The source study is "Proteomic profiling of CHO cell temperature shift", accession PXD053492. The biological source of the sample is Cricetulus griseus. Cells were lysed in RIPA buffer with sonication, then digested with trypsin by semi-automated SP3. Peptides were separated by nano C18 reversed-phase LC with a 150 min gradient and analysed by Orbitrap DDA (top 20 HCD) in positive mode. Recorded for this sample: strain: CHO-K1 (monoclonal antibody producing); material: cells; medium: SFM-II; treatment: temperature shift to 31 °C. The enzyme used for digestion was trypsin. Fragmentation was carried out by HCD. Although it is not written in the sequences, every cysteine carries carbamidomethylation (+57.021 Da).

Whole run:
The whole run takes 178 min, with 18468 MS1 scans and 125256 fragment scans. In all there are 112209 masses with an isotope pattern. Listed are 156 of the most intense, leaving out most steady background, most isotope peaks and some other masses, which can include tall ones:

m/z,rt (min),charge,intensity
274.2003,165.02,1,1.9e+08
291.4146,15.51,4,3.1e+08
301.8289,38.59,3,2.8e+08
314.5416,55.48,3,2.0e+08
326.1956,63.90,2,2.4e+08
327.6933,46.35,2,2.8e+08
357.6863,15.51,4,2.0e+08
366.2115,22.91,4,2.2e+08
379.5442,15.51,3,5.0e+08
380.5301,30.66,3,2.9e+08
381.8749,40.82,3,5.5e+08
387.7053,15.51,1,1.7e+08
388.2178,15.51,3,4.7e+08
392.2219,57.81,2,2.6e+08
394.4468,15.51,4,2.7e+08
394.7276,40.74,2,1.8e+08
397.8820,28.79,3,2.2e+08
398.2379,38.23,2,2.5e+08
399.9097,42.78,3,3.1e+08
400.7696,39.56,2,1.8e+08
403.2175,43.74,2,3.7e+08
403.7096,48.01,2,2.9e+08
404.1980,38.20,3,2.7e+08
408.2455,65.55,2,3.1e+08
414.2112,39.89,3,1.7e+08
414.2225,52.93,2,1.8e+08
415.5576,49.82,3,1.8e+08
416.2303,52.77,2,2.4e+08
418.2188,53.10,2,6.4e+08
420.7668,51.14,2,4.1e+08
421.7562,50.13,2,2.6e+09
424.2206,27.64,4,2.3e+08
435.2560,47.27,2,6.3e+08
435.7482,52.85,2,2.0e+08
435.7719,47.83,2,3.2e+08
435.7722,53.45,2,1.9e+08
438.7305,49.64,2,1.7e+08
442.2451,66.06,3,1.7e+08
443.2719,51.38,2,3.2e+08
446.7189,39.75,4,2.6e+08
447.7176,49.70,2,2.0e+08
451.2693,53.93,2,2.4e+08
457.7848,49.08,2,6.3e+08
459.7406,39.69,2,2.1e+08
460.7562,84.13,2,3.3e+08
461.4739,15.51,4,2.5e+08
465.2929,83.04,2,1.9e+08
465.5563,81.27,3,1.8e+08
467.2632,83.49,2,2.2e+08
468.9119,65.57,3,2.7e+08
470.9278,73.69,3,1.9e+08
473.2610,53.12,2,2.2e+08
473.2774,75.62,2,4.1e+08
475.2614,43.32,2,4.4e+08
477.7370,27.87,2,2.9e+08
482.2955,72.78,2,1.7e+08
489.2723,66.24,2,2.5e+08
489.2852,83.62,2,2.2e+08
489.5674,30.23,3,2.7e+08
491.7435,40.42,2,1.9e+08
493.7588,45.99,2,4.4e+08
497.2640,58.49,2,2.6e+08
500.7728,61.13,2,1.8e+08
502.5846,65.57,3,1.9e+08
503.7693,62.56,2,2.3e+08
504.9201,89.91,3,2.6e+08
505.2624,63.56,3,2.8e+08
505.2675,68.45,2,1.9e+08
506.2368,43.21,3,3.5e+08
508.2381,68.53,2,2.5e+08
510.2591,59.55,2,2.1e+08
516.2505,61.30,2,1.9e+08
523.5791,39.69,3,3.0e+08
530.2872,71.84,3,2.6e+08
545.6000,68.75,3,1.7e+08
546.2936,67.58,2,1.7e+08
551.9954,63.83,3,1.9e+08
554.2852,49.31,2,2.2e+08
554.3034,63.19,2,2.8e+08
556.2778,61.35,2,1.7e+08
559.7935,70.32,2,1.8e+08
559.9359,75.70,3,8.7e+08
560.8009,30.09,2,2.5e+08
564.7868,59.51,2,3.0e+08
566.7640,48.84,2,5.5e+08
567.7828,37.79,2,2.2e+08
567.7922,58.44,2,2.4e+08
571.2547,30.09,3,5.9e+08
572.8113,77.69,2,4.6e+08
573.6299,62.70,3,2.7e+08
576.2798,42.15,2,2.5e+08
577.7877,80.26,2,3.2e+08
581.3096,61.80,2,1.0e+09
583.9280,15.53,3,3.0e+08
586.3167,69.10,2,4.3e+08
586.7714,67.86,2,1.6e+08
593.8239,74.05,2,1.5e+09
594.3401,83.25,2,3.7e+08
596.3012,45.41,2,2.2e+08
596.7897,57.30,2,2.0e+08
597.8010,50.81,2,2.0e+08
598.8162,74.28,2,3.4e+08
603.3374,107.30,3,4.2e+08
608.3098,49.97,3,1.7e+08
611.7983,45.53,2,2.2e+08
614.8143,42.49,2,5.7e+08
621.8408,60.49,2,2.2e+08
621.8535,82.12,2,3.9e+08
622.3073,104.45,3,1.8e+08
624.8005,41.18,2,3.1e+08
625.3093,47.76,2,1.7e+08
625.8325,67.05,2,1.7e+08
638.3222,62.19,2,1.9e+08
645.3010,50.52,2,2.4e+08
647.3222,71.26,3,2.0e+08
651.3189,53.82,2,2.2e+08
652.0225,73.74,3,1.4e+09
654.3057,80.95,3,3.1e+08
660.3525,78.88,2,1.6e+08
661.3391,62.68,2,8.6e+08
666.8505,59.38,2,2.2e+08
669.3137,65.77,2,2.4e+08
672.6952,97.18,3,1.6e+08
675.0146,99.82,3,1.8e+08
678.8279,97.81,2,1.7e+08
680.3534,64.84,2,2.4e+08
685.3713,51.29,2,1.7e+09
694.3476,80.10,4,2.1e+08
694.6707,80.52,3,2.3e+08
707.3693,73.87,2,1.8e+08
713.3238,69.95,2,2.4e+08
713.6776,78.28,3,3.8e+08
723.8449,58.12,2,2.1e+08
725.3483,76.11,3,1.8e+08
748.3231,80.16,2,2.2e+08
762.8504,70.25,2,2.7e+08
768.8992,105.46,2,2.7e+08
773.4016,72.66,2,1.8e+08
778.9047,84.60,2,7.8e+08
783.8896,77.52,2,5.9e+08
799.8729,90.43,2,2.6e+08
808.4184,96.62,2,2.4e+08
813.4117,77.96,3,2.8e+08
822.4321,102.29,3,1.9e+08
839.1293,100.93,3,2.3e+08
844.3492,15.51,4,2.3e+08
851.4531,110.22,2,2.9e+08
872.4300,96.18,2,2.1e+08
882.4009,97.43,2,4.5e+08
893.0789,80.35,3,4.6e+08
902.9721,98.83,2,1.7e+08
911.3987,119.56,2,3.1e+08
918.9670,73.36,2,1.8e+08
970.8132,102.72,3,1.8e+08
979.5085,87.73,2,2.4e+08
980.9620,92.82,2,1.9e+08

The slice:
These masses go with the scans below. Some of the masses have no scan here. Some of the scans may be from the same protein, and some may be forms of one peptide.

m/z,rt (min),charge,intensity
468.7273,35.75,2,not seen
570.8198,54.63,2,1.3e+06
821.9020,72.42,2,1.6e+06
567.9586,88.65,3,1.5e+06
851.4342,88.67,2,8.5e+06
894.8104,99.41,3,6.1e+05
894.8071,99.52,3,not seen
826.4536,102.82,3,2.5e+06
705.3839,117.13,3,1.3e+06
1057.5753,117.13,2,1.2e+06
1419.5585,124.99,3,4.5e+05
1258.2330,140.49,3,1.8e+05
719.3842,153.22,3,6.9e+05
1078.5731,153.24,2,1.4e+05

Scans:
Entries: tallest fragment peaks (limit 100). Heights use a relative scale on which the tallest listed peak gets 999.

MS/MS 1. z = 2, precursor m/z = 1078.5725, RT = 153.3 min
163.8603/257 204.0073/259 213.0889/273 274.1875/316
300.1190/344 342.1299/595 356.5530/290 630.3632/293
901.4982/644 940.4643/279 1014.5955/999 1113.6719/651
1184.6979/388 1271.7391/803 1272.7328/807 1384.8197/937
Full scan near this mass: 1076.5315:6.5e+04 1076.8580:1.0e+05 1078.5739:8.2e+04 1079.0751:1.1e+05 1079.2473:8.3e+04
Proposed peptide: DTTPDELLSAVLTAVLQDVR
P(correct): 90%
Annotation:
213.09: int PD
274.19: y2
300.12: b3-H2O
342.13: int PDE
630.36: y5
901.50: y8
1014.60: y9
1113.67: y10
1184.70: y11
1271.74: y12
1272.73: y12 M+1
1384.82: y13

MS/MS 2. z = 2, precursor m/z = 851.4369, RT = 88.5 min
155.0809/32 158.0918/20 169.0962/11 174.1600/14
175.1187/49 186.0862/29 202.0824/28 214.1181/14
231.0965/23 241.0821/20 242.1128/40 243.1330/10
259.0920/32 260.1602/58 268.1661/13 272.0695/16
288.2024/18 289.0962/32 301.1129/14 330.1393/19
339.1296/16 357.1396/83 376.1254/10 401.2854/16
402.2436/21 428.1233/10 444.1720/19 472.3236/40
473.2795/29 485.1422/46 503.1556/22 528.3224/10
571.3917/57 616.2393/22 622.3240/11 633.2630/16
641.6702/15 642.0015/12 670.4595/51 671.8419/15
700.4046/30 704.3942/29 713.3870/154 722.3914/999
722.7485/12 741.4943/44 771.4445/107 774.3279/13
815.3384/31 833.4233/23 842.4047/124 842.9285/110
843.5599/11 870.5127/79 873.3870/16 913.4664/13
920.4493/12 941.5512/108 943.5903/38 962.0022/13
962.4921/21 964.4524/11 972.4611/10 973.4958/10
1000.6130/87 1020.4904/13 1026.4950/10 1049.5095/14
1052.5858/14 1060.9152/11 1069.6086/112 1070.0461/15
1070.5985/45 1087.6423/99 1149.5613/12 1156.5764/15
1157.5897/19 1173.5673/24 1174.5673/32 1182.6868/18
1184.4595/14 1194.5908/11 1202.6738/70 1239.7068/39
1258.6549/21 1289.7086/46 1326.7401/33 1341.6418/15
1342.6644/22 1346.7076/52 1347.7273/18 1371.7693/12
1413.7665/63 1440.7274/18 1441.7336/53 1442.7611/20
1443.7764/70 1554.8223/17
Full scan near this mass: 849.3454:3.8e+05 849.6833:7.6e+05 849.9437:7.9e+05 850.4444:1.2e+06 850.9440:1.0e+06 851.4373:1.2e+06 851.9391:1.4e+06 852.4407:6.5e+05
Proposed peptide: QCSSGLQAVANIAGGIR
P(correct): 99%
Annotation:
158.09: y1-NH3
175.12: y1
186.09: int AGG
272.07: b2-NH3
288.20: y2
289.10: b2
376.13: b3
402.24: y4
473.28: y5
503.16: b5-NH3
616.24: b6-NH3
633.26: b6
700.40: y7
771.44: y8
815.34: b8-NH3
842.93: precursor-NH3^2
870.51: y9
941.55: y10
1052.59: y11-NH3
1069.61: y11
1182.69: y12
1239.71: y13
1326.74: y14
1413.77: y15

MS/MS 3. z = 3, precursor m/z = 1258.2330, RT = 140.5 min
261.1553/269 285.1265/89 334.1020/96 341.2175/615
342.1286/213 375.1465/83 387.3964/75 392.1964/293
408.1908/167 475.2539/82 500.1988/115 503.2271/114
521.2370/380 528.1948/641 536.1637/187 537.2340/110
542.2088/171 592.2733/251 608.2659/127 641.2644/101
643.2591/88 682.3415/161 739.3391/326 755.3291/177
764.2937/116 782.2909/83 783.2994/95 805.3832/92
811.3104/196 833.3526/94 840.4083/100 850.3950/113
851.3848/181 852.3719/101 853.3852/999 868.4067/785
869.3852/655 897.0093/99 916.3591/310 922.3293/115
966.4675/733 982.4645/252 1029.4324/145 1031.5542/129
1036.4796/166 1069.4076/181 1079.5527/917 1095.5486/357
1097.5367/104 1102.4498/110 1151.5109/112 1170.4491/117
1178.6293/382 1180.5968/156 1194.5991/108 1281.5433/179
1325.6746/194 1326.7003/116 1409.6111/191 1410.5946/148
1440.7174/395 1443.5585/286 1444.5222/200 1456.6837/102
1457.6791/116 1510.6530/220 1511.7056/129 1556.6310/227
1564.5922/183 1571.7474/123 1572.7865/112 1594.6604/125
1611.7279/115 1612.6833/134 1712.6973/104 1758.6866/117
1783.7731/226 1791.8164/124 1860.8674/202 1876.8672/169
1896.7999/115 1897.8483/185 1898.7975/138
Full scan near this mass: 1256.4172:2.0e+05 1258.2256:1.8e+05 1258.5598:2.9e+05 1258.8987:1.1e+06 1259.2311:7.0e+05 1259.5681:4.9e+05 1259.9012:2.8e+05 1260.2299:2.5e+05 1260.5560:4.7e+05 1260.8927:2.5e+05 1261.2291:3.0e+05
Proposed peptide: NILPDEGEPADEETTGDISDSM[+15.9949]DFVLLNFAEMNK
P(correct): 90%
Annotation:
261.16: y2
341.22: b3
342.13: int PDE
392.20: y3
475.25: int DFVL
503.23: y4-H2O
521.24: y4
528.19: int PDEGE
542.21: int PADEE
592.27: y5
643.26: int PADEET
682.34: b6
739.34: y6
840.41: a8
850.40: b8-H2O
851.38: b8-NH3
853.39: y7
868.41: b8
966.47: y8
1036.48: b10
1079.55: y9
1151.51: b11
1178.63: y10
1325.67: y11
1409.61: b13
1440.72: y12
1510.65: b14
1594.66: b15-NH3
1611.73: b15
1783.77: b17
1876.87: y16
1896.80: b18

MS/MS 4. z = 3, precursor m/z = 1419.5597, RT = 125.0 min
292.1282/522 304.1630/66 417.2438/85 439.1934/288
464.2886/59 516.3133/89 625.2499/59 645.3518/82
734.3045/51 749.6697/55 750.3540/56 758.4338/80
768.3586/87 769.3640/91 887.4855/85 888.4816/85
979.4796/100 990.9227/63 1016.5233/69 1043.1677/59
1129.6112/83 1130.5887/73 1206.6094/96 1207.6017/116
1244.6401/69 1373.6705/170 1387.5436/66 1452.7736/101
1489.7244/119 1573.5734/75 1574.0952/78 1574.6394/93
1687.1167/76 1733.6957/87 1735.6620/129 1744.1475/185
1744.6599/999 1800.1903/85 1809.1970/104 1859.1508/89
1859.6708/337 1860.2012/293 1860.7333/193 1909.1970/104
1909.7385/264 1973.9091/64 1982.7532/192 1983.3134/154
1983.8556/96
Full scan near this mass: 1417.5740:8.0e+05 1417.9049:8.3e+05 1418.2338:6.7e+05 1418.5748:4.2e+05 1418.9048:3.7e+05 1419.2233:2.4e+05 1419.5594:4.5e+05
Proposed peptide: unassigned

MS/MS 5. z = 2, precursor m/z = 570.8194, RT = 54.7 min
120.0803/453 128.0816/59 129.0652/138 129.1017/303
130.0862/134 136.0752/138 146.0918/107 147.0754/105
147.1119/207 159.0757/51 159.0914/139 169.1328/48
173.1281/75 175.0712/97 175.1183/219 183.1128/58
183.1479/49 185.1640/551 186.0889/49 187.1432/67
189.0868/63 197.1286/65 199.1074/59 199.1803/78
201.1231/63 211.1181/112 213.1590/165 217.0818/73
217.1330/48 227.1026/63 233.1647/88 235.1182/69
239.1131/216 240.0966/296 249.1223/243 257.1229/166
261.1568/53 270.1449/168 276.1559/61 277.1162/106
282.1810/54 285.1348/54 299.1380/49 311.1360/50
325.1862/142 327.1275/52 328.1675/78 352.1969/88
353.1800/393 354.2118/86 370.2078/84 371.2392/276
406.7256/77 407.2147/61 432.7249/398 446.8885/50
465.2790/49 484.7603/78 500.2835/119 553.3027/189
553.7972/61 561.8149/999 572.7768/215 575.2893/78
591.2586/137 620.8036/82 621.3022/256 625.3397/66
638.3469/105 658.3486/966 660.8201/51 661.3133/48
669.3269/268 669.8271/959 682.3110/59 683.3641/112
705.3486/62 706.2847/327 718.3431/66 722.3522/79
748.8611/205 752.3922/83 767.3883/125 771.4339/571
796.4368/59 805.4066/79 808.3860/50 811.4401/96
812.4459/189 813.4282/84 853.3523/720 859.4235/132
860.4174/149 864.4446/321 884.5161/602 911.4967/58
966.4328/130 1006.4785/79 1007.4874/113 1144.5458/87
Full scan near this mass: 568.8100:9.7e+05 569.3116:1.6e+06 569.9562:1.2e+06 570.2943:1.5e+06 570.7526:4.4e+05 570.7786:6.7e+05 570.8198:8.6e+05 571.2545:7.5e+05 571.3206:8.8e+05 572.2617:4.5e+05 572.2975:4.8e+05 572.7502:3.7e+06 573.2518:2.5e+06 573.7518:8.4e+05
Proposed peptide: QQLLSAEPVR
P(correct): 99%
Annotation:
175.12: y1
239.11: b2-H2O
240.10: b2-NH3
257.12: b2
352.20: b3-H2O
353.18: b3-NH3
354.21: y3-NH3
370.21: b3
371.24: y3
465.28: b4-H2O
500.28: y4
561.81: precursor-H2O^2
658.35: y6
752.39: b7-H2O
771.43: y7
884.52: y8

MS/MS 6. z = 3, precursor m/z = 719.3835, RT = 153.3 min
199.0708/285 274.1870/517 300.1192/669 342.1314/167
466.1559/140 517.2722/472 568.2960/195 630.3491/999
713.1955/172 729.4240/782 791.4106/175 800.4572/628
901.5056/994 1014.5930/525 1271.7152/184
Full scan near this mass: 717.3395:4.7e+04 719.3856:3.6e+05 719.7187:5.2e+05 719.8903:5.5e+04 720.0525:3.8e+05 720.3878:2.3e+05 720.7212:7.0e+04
Same neutral mass as scan 1, in a different charge state and at about the same time. Recurring here: that scan's y2, y5, y8, y9 and y12.
Proposed peptide: DTTPDELLSAVLTAVLQDVR
P(correct): 90%
Annotation:
199.07: b2-H2O
274.19: y2
300.12: b3-H2O
342.13: int PDE
517.27: y4
568.30: int PDELL
630.35: y5
729.42: y6
800.46: y7
901.51: y8
1014.59: y9
1271.72: y12

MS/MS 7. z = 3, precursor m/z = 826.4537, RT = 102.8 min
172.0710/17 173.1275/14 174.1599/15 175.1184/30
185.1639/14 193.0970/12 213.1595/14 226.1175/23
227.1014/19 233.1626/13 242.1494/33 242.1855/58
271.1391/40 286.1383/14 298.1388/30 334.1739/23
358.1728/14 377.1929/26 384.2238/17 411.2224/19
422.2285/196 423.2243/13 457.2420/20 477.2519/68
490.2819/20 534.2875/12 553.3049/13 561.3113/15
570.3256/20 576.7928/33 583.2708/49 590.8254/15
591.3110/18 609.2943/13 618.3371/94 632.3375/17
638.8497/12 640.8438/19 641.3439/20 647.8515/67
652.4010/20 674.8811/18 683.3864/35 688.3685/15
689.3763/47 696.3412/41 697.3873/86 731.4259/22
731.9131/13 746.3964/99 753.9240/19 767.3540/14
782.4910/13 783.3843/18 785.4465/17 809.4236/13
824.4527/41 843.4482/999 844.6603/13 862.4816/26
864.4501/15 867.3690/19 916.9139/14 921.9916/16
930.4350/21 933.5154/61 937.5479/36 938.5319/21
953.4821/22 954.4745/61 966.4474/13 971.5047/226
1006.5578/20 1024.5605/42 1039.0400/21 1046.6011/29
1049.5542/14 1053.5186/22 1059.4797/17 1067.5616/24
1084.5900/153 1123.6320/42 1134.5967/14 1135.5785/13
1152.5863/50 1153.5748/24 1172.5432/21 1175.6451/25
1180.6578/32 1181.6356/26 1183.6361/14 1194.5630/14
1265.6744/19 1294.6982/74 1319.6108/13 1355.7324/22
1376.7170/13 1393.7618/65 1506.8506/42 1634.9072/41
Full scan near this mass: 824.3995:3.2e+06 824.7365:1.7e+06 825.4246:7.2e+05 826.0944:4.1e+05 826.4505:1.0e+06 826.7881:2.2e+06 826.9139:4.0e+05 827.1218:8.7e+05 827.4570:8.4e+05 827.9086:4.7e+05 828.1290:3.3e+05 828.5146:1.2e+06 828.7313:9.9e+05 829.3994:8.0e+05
Proposed peptide: LKPEALGDISVGNVLQPGAGAIMAR
P(correct): 99%
Annotation:
172.07: int GN
175.12: y1
185.16: int VL-CO
213.16: int VL
226.12: int QP
227.10: int PE
242.15: int LQ
242.19: b2
271.14: int VGN
286.14: int LGD
298.14: int PEA
358.17: int SVGN
377.19: y3
384.22: int GNVL
411.22: int PEAL
422.23: y9^2
490.28: y4
534.29: y11-NH3^2
561.31: y5
583.27: int PEALGD
590.83: b12^2
618.34: y6
638.85: b13-H2O^2
640.84: y13-NH3^2
641.34: y13-NH3^2 M+1
647.85: b13^2
652.40: b6
689.38: y7
697.39: b14^2
746.40: y8
753.92: b15^2
824.45: b8
843.45: y9
921.99: b19-NH3^2
954.47: y10-NH3
971.50: y10
1006.56: b10-H2O
1024.56: b10
1067.56: y11-NH3
1084.59: y11
1123.63: b11
1180.66: b12
1294.70: b13
1393.76: b14
1506.85: b15
1634.91: b16

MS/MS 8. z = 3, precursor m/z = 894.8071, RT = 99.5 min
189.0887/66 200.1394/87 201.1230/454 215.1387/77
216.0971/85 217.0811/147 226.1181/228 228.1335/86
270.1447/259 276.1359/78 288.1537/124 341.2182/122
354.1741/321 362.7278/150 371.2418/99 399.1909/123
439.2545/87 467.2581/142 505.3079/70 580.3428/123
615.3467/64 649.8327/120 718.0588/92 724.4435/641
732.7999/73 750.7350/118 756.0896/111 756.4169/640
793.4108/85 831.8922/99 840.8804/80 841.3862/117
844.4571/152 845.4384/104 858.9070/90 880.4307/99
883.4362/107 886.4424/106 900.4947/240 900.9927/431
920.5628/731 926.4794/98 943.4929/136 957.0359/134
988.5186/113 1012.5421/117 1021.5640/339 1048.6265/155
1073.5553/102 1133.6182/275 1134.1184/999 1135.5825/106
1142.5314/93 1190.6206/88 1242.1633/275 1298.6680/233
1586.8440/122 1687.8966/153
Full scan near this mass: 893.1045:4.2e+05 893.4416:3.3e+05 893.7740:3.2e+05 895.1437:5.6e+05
Proposed peptide: SLSEPQQILTFDFQQPVPQKPVR
P(correct): 90%
Annotation:
201.12: b2
270.14: b3-H2O
288.15: b3
354.17: int PQQ
362.73: y6^2
371.24: y3
399.19: b4-H2O
467.26: int PQQI
580.34: y10-NH3^2
724.44: y6
883.44: b8
900.49: y15^2
900.99: y15^2 M+1
920.56: y8
957.04: y16^2
1012.54: y17-NH3^2
1048.63: y9
1133.62: y19^2

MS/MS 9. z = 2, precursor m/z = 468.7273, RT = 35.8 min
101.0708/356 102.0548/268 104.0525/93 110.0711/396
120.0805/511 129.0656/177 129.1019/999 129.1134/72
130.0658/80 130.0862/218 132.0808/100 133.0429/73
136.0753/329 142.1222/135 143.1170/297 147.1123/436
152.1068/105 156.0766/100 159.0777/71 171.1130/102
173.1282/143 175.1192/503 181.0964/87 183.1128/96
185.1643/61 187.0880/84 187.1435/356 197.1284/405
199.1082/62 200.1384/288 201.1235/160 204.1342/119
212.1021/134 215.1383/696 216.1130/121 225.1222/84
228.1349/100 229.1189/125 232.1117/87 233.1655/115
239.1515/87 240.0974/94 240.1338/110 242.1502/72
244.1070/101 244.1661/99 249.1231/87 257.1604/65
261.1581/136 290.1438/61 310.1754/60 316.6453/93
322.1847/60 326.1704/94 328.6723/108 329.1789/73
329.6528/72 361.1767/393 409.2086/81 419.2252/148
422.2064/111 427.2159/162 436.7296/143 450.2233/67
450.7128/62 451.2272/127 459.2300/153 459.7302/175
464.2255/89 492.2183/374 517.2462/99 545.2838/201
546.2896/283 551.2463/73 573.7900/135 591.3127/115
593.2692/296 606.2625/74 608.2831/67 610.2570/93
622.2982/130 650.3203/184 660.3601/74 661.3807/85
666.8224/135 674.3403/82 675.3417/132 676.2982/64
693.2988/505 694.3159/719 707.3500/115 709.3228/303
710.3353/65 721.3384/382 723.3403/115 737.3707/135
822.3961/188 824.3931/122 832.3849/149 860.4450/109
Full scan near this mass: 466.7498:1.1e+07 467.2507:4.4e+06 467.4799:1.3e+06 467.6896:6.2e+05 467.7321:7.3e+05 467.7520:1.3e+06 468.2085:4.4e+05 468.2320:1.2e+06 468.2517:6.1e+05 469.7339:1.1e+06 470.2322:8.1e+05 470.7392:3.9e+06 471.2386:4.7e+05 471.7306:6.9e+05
Proposed peptide: EITTMADR
P(correct): 99%
Annotation:
102.05: a1
104.05: imm M
129.11: imm R
175.12: y1
215.14: a2
225.12: b2-H2O
290.14: y2
326.17: b3-H2O
361.18: y3
427.22: b4-H2O
492.22: y4
593.27: y5
676.30: y6-H2O
694.32: y6

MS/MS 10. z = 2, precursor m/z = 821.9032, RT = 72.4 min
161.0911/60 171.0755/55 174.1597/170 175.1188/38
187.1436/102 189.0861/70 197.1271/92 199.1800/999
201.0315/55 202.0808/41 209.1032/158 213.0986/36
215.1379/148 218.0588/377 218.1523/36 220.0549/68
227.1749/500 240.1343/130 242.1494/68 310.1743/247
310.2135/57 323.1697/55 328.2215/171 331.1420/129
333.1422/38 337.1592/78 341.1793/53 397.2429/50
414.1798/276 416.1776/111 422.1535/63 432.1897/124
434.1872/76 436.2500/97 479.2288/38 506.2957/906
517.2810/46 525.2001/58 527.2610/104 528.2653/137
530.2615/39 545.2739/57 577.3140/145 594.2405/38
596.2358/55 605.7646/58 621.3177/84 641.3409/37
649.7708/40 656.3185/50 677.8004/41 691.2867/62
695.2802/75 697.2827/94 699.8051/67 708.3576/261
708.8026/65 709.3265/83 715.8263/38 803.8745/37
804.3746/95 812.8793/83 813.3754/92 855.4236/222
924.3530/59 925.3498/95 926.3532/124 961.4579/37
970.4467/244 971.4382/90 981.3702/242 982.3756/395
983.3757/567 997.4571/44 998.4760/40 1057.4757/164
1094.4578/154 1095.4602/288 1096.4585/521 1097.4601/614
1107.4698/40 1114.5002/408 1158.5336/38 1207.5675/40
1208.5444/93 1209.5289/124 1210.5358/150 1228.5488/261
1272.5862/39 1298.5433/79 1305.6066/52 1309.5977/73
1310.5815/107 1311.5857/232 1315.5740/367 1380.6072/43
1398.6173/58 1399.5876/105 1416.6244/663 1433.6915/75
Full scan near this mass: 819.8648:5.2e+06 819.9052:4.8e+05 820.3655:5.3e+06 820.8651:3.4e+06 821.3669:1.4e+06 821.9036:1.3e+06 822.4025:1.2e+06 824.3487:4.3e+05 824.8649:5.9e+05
Proposed peptide: LITSNGSDFSDPVYK
P(correct): 99%
Annotation:
161.09: int TS-CO
171.08: int TS-H2O
187.14: int IT-CO
189.09: int TS
197.13: int PV
199.18: a2
202.08: int SN
215.14: int IT
227.17: b2
310.17: y2
310.21: b3-H2O
328.22: b3
397.24: b4-H2O
506.30: y4
605.76: y11-H2O^2
621.32: y5
649.77: y12-NH3^2
656.32: b7-NH3
699.81: y13-H2O^2
708.36: y6
813.38: precursor-NH3^2
855.42: y7
970.45: y8
1057.48: y9
1097.46: y10-NH3
1114.50: y10
1210.54: y11-H2O
1228.55: y11
1298.54: y12-NH3
1315.57: y12
1398.62: y13-H2O
1399.59: y13-NH3
1416.62: y13

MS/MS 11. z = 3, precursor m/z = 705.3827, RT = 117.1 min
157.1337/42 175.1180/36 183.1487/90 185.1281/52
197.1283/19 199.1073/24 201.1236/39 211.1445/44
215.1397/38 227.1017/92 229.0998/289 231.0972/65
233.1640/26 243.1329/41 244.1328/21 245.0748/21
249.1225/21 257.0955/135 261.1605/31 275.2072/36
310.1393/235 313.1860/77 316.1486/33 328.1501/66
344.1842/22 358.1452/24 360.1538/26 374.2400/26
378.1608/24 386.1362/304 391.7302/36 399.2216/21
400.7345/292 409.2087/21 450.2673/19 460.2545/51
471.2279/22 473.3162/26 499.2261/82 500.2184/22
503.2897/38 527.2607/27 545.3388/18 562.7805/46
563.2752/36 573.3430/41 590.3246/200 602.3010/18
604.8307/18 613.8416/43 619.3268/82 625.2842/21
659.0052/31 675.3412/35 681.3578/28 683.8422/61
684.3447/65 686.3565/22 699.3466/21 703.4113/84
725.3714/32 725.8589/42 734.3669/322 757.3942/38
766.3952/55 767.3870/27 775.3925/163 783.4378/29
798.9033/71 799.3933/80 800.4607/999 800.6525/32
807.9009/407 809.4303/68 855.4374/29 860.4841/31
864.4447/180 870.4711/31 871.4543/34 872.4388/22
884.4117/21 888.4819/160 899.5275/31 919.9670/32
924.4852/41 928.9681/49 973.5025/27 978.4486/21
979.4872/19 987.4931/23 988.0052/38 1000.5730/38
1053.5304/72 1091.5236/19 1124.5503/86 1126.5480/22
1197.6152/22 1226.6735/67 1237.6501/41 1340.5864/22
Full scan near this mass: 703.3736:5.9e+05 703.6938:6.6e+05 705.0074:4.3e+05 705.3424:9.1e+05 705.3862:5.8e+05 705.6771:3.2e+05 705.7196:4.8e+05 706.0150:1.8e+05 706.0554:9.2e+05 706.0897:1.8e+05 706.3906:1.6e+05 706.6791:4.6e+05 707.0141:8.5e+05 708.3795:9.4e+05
Proposed peptide: IAQFLSDIPETVPLSTINR
P(correct): 99%
Annotation:
157.13: a2
175.12: y1
185.13: b2
310.14: int PET-H2O
313.19: b3
316.15: int LSD
328.15: int PET
391.73: y7-H2O^2
399.22: int PLST
400.73: y7^2
450.27: y8^2
460.25: b4
503.29: y4
573.34: b5
590.32: y5
604.83: y11-H2O^2
613.84: y11^2
703.41: y6
757.39: b7-H2O
775.39: b7
783.44: y7-NH3
800.46: y7
860.48: a8
870.47: b8-H2O
871.45: b8-NH3
888.48: b8
899.53: y8
1000.57: y9
1197.62: b11-H2O
1226.67: y11

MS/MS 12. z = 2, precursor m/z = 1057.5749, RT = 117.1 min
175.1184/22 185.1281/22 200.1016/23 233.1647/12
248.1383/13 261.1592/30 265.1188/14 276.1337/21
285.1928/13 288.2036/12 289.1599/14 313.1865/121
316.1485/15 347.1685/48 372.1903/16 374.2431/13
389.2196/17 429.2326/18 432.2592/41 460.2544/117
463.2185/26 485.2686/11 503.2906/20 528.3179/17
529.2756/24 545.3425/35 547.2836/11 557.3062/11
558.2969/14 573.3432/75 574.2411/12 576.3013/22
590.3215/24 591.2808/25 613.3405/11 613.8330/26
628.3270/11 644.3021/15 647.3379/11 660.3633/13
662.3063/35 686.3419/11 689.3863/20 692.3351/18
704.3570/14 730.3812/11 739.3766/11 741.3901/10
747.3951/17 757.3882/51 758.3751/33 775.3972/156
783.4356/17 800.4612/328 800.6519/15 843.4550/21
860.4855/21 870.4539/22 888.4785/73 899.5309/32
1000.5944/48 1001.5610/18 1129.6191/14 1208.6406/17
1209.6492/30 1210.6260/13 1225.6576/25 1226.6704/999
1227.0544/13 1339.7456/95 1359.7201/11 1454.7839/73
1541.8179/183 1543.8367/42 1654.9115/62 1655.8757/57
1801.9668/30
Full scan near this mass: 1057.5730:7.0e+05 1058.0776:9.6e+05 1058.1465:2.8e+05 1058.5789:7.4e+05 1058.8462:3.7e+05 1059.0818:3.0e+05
The same neutral mass as scan 11, in a different charge state and at about the same time. Shared peaks include scan 11's b8, y1, y4, y5, y7, y8, y11 and y11^2.
Proposed peptide: IAQFLSDIPETVPLSTINR
P(correct): 99%
Annotation:
175.12: y1
185.13: b2
200.10: int AQ
233.16: int FL-CO
248.14: int QF-CO
261.16: int FL
276.13: int QF
285.19: a3
289.16: y2
313.19: b3
316.15: int LSD
347.17: int AQF
389.22: int QFL
429.23: int LSDI
432.26: a4
460.25: b4
463.22: int FLSD
503.29: y4
545.34: a5
573.34: b5
590.32: y5
613.83: y11^2
660.36: b6
757.39: b7-H2O
758.38: b7-NH3
775.40: b7
783.44: y7-NH3
800.46: y7
860.49: a8
888.48: b8
899.53: y8
1129.62: y10
1209.65: y11-NH3
1226.67: y11
1339.75: y12
1454.78: y13
1541.82: y14
1654.91: y15
1801.97: y16

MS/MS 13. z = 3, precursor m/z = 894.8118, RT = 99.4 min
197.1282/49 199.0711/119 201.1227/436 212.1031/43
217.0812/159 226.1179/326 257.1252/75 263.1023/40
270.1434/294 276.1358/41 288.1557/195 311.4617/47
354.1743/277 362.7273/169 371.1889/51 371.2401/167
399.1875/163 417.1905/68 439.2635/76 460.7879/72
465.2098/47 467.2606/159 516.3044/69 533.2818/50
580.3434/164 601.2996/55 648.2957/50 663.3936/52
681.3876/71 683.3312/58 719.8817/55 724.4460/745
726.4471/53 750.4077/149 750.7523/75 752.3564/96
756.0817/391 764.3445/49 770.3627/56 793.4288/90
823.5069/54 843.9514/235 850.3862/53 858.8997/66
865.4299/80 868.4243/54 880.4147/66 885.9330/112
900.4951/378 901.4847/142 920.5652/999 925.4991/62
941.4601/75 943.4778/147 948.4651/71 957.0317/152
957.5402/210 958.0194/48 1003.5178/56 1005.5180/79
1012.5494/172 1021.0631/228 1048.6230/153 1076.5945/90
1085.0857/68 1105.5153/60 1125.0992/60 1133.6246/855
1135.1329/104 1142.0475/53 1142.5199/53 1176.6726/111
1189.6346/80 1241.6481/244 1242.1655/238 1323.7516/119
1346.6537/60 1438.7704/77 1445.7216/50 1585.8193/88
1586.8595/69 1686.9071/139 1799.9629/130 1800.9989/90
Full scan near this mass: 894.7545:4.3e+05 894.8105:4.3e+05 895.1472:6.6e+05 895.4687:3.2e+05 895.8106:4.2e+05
The same precursor as scan 8 and at about the same time. Shared peaks include scan 8's y3, y6, y6^2, y8, y9, y15^2, y16^2 and y19^2.
Proposed peptide: SLSEPQQILTFDFQQPVPQKPVR
P(correct): 99%
Annotation:
197.13: int PV
199.07: int SE-H2O
201.12: b2
217.08: int SE
226.12: int PQ
257.13: int QQ
263.10: int FD
270.14: b3-H2O
276.14: int FQ
288.16: b3
354.17: int PQQ
362.73: y6^2
371.24: y3
399.19: b4-H2O
417.19: b4
460.79: y8^2
467.26: int PQQI
516.30: y9-NH3^2
580.34: y10-NH3^2
681.39: int PQQILT
719.88: y12^2
724.45: y6
752.36: b7-H2O
770.36: b7
793.43: y13^2
823.51: y7
843.95: y14^2
865.43: b8-H2O
900.50: y15^2
920.57: y8
957.03: y16^2
957.54: y16^2 M+1
1012.55: y17-NH3^2
1021.06: y17^2
1048.62: y9
1076.59: y18-NH3^2
1085.09: y18^2
1125.10: y19-NH3^2
1133.62: y19^2
1176.67: y10
1189.63: y20-NH3^2
1241.65: y21^2
1323.75: y11
1438.77: y12
1585.82: y13
1686.91: y14
1799.96: y15

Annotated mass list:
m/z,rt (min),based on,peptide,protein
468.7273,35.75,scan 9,EITTMADR,Transcription initiation factor IIB (A0A8C2MXD7)
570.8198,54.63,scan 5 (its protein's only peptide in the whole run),QQLLSAEPVR,Ubxn6 (rests on one peptide)
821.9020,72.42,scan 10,LITSNGSDFSDPVYK,Eri1
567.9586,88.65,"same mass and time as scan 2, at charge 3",QCSSGLQAVANIAGGIR,"LOW QUALITY PROTEIN: 3-ketoacyl-CoA thiolase B, peroxisomal isoform X2 (A0A9J7G0A4)"
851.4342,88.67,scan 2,QCSSGLQAVANIAGGIR,"LOW QUALITY PROTEIN: 3-ketoacyl-CoA thiolase B, peroxisomal isoform X2 (A0A9J7G0A4)"
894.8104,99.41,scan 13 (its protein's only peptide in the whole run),SLSEPQQILTFDFQQPVPQKPVR,Prmt7 (rests on one peptide)
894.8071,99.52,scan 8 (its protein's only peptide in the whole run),SLSEPQQILTFDFQQPVPQKPVR,Prmt7 (rests on one peptide)
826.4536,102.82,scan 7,LKPEALGDISVGNVLQPGAGAIMAR,"LOW QUALITY PROTEIN: 3-ketoacyl-CoA thiolase B, peroxisomal isoform X2 (A0A9J7G0A4)"
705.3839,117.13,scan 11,IAQFLSDIPETVPLSTINR,"LOW QUALITY PROTEIN: 3-ketoacyl-CoA thiolase B, peroxisomal isoform X2 (A0A9J7G0A4)"
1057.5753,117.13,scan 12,IAQFLSDIPETVPLSTINR,"LOW QUALITY PROTEIN: 3-ketoacyl-CoA thiolase B, peroxisomal isoform X2 (A0A9J7G0A4)"
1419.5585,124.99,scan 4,unknown,-
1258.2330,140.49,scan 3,NILPDEGEPADEETTGDISDSM[+15.9949]DFVLLNFAEMNK,Vps35
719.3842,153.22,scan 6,DTTPDELLSAVLTAVLQDVR,"LOW QUALITY PROTEIN: 3-ketoacyl-CoA thiolase B, peroxisomal isoform X2 (A0A9J7G0A4)"
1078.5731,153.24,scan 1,DTTPDELLSAVLTAVLQDVR,"LOW QUALITY PROTEIN: 3-ketoacyl-CoA thiolase B, peroxisomal isoform X2 (A0A9J7G0A4)"

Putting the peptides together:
- Scans 1, 2, 6, 7, 11 and 12: 4 peptides of LOW QUALITY PROTEIN: 3-ketoacyl-CoA thiolase B, peroxisomal isoform X2 (LOC100754813, A0A9J7G0A4). These scans cover residues 58-138 of its 424 residues.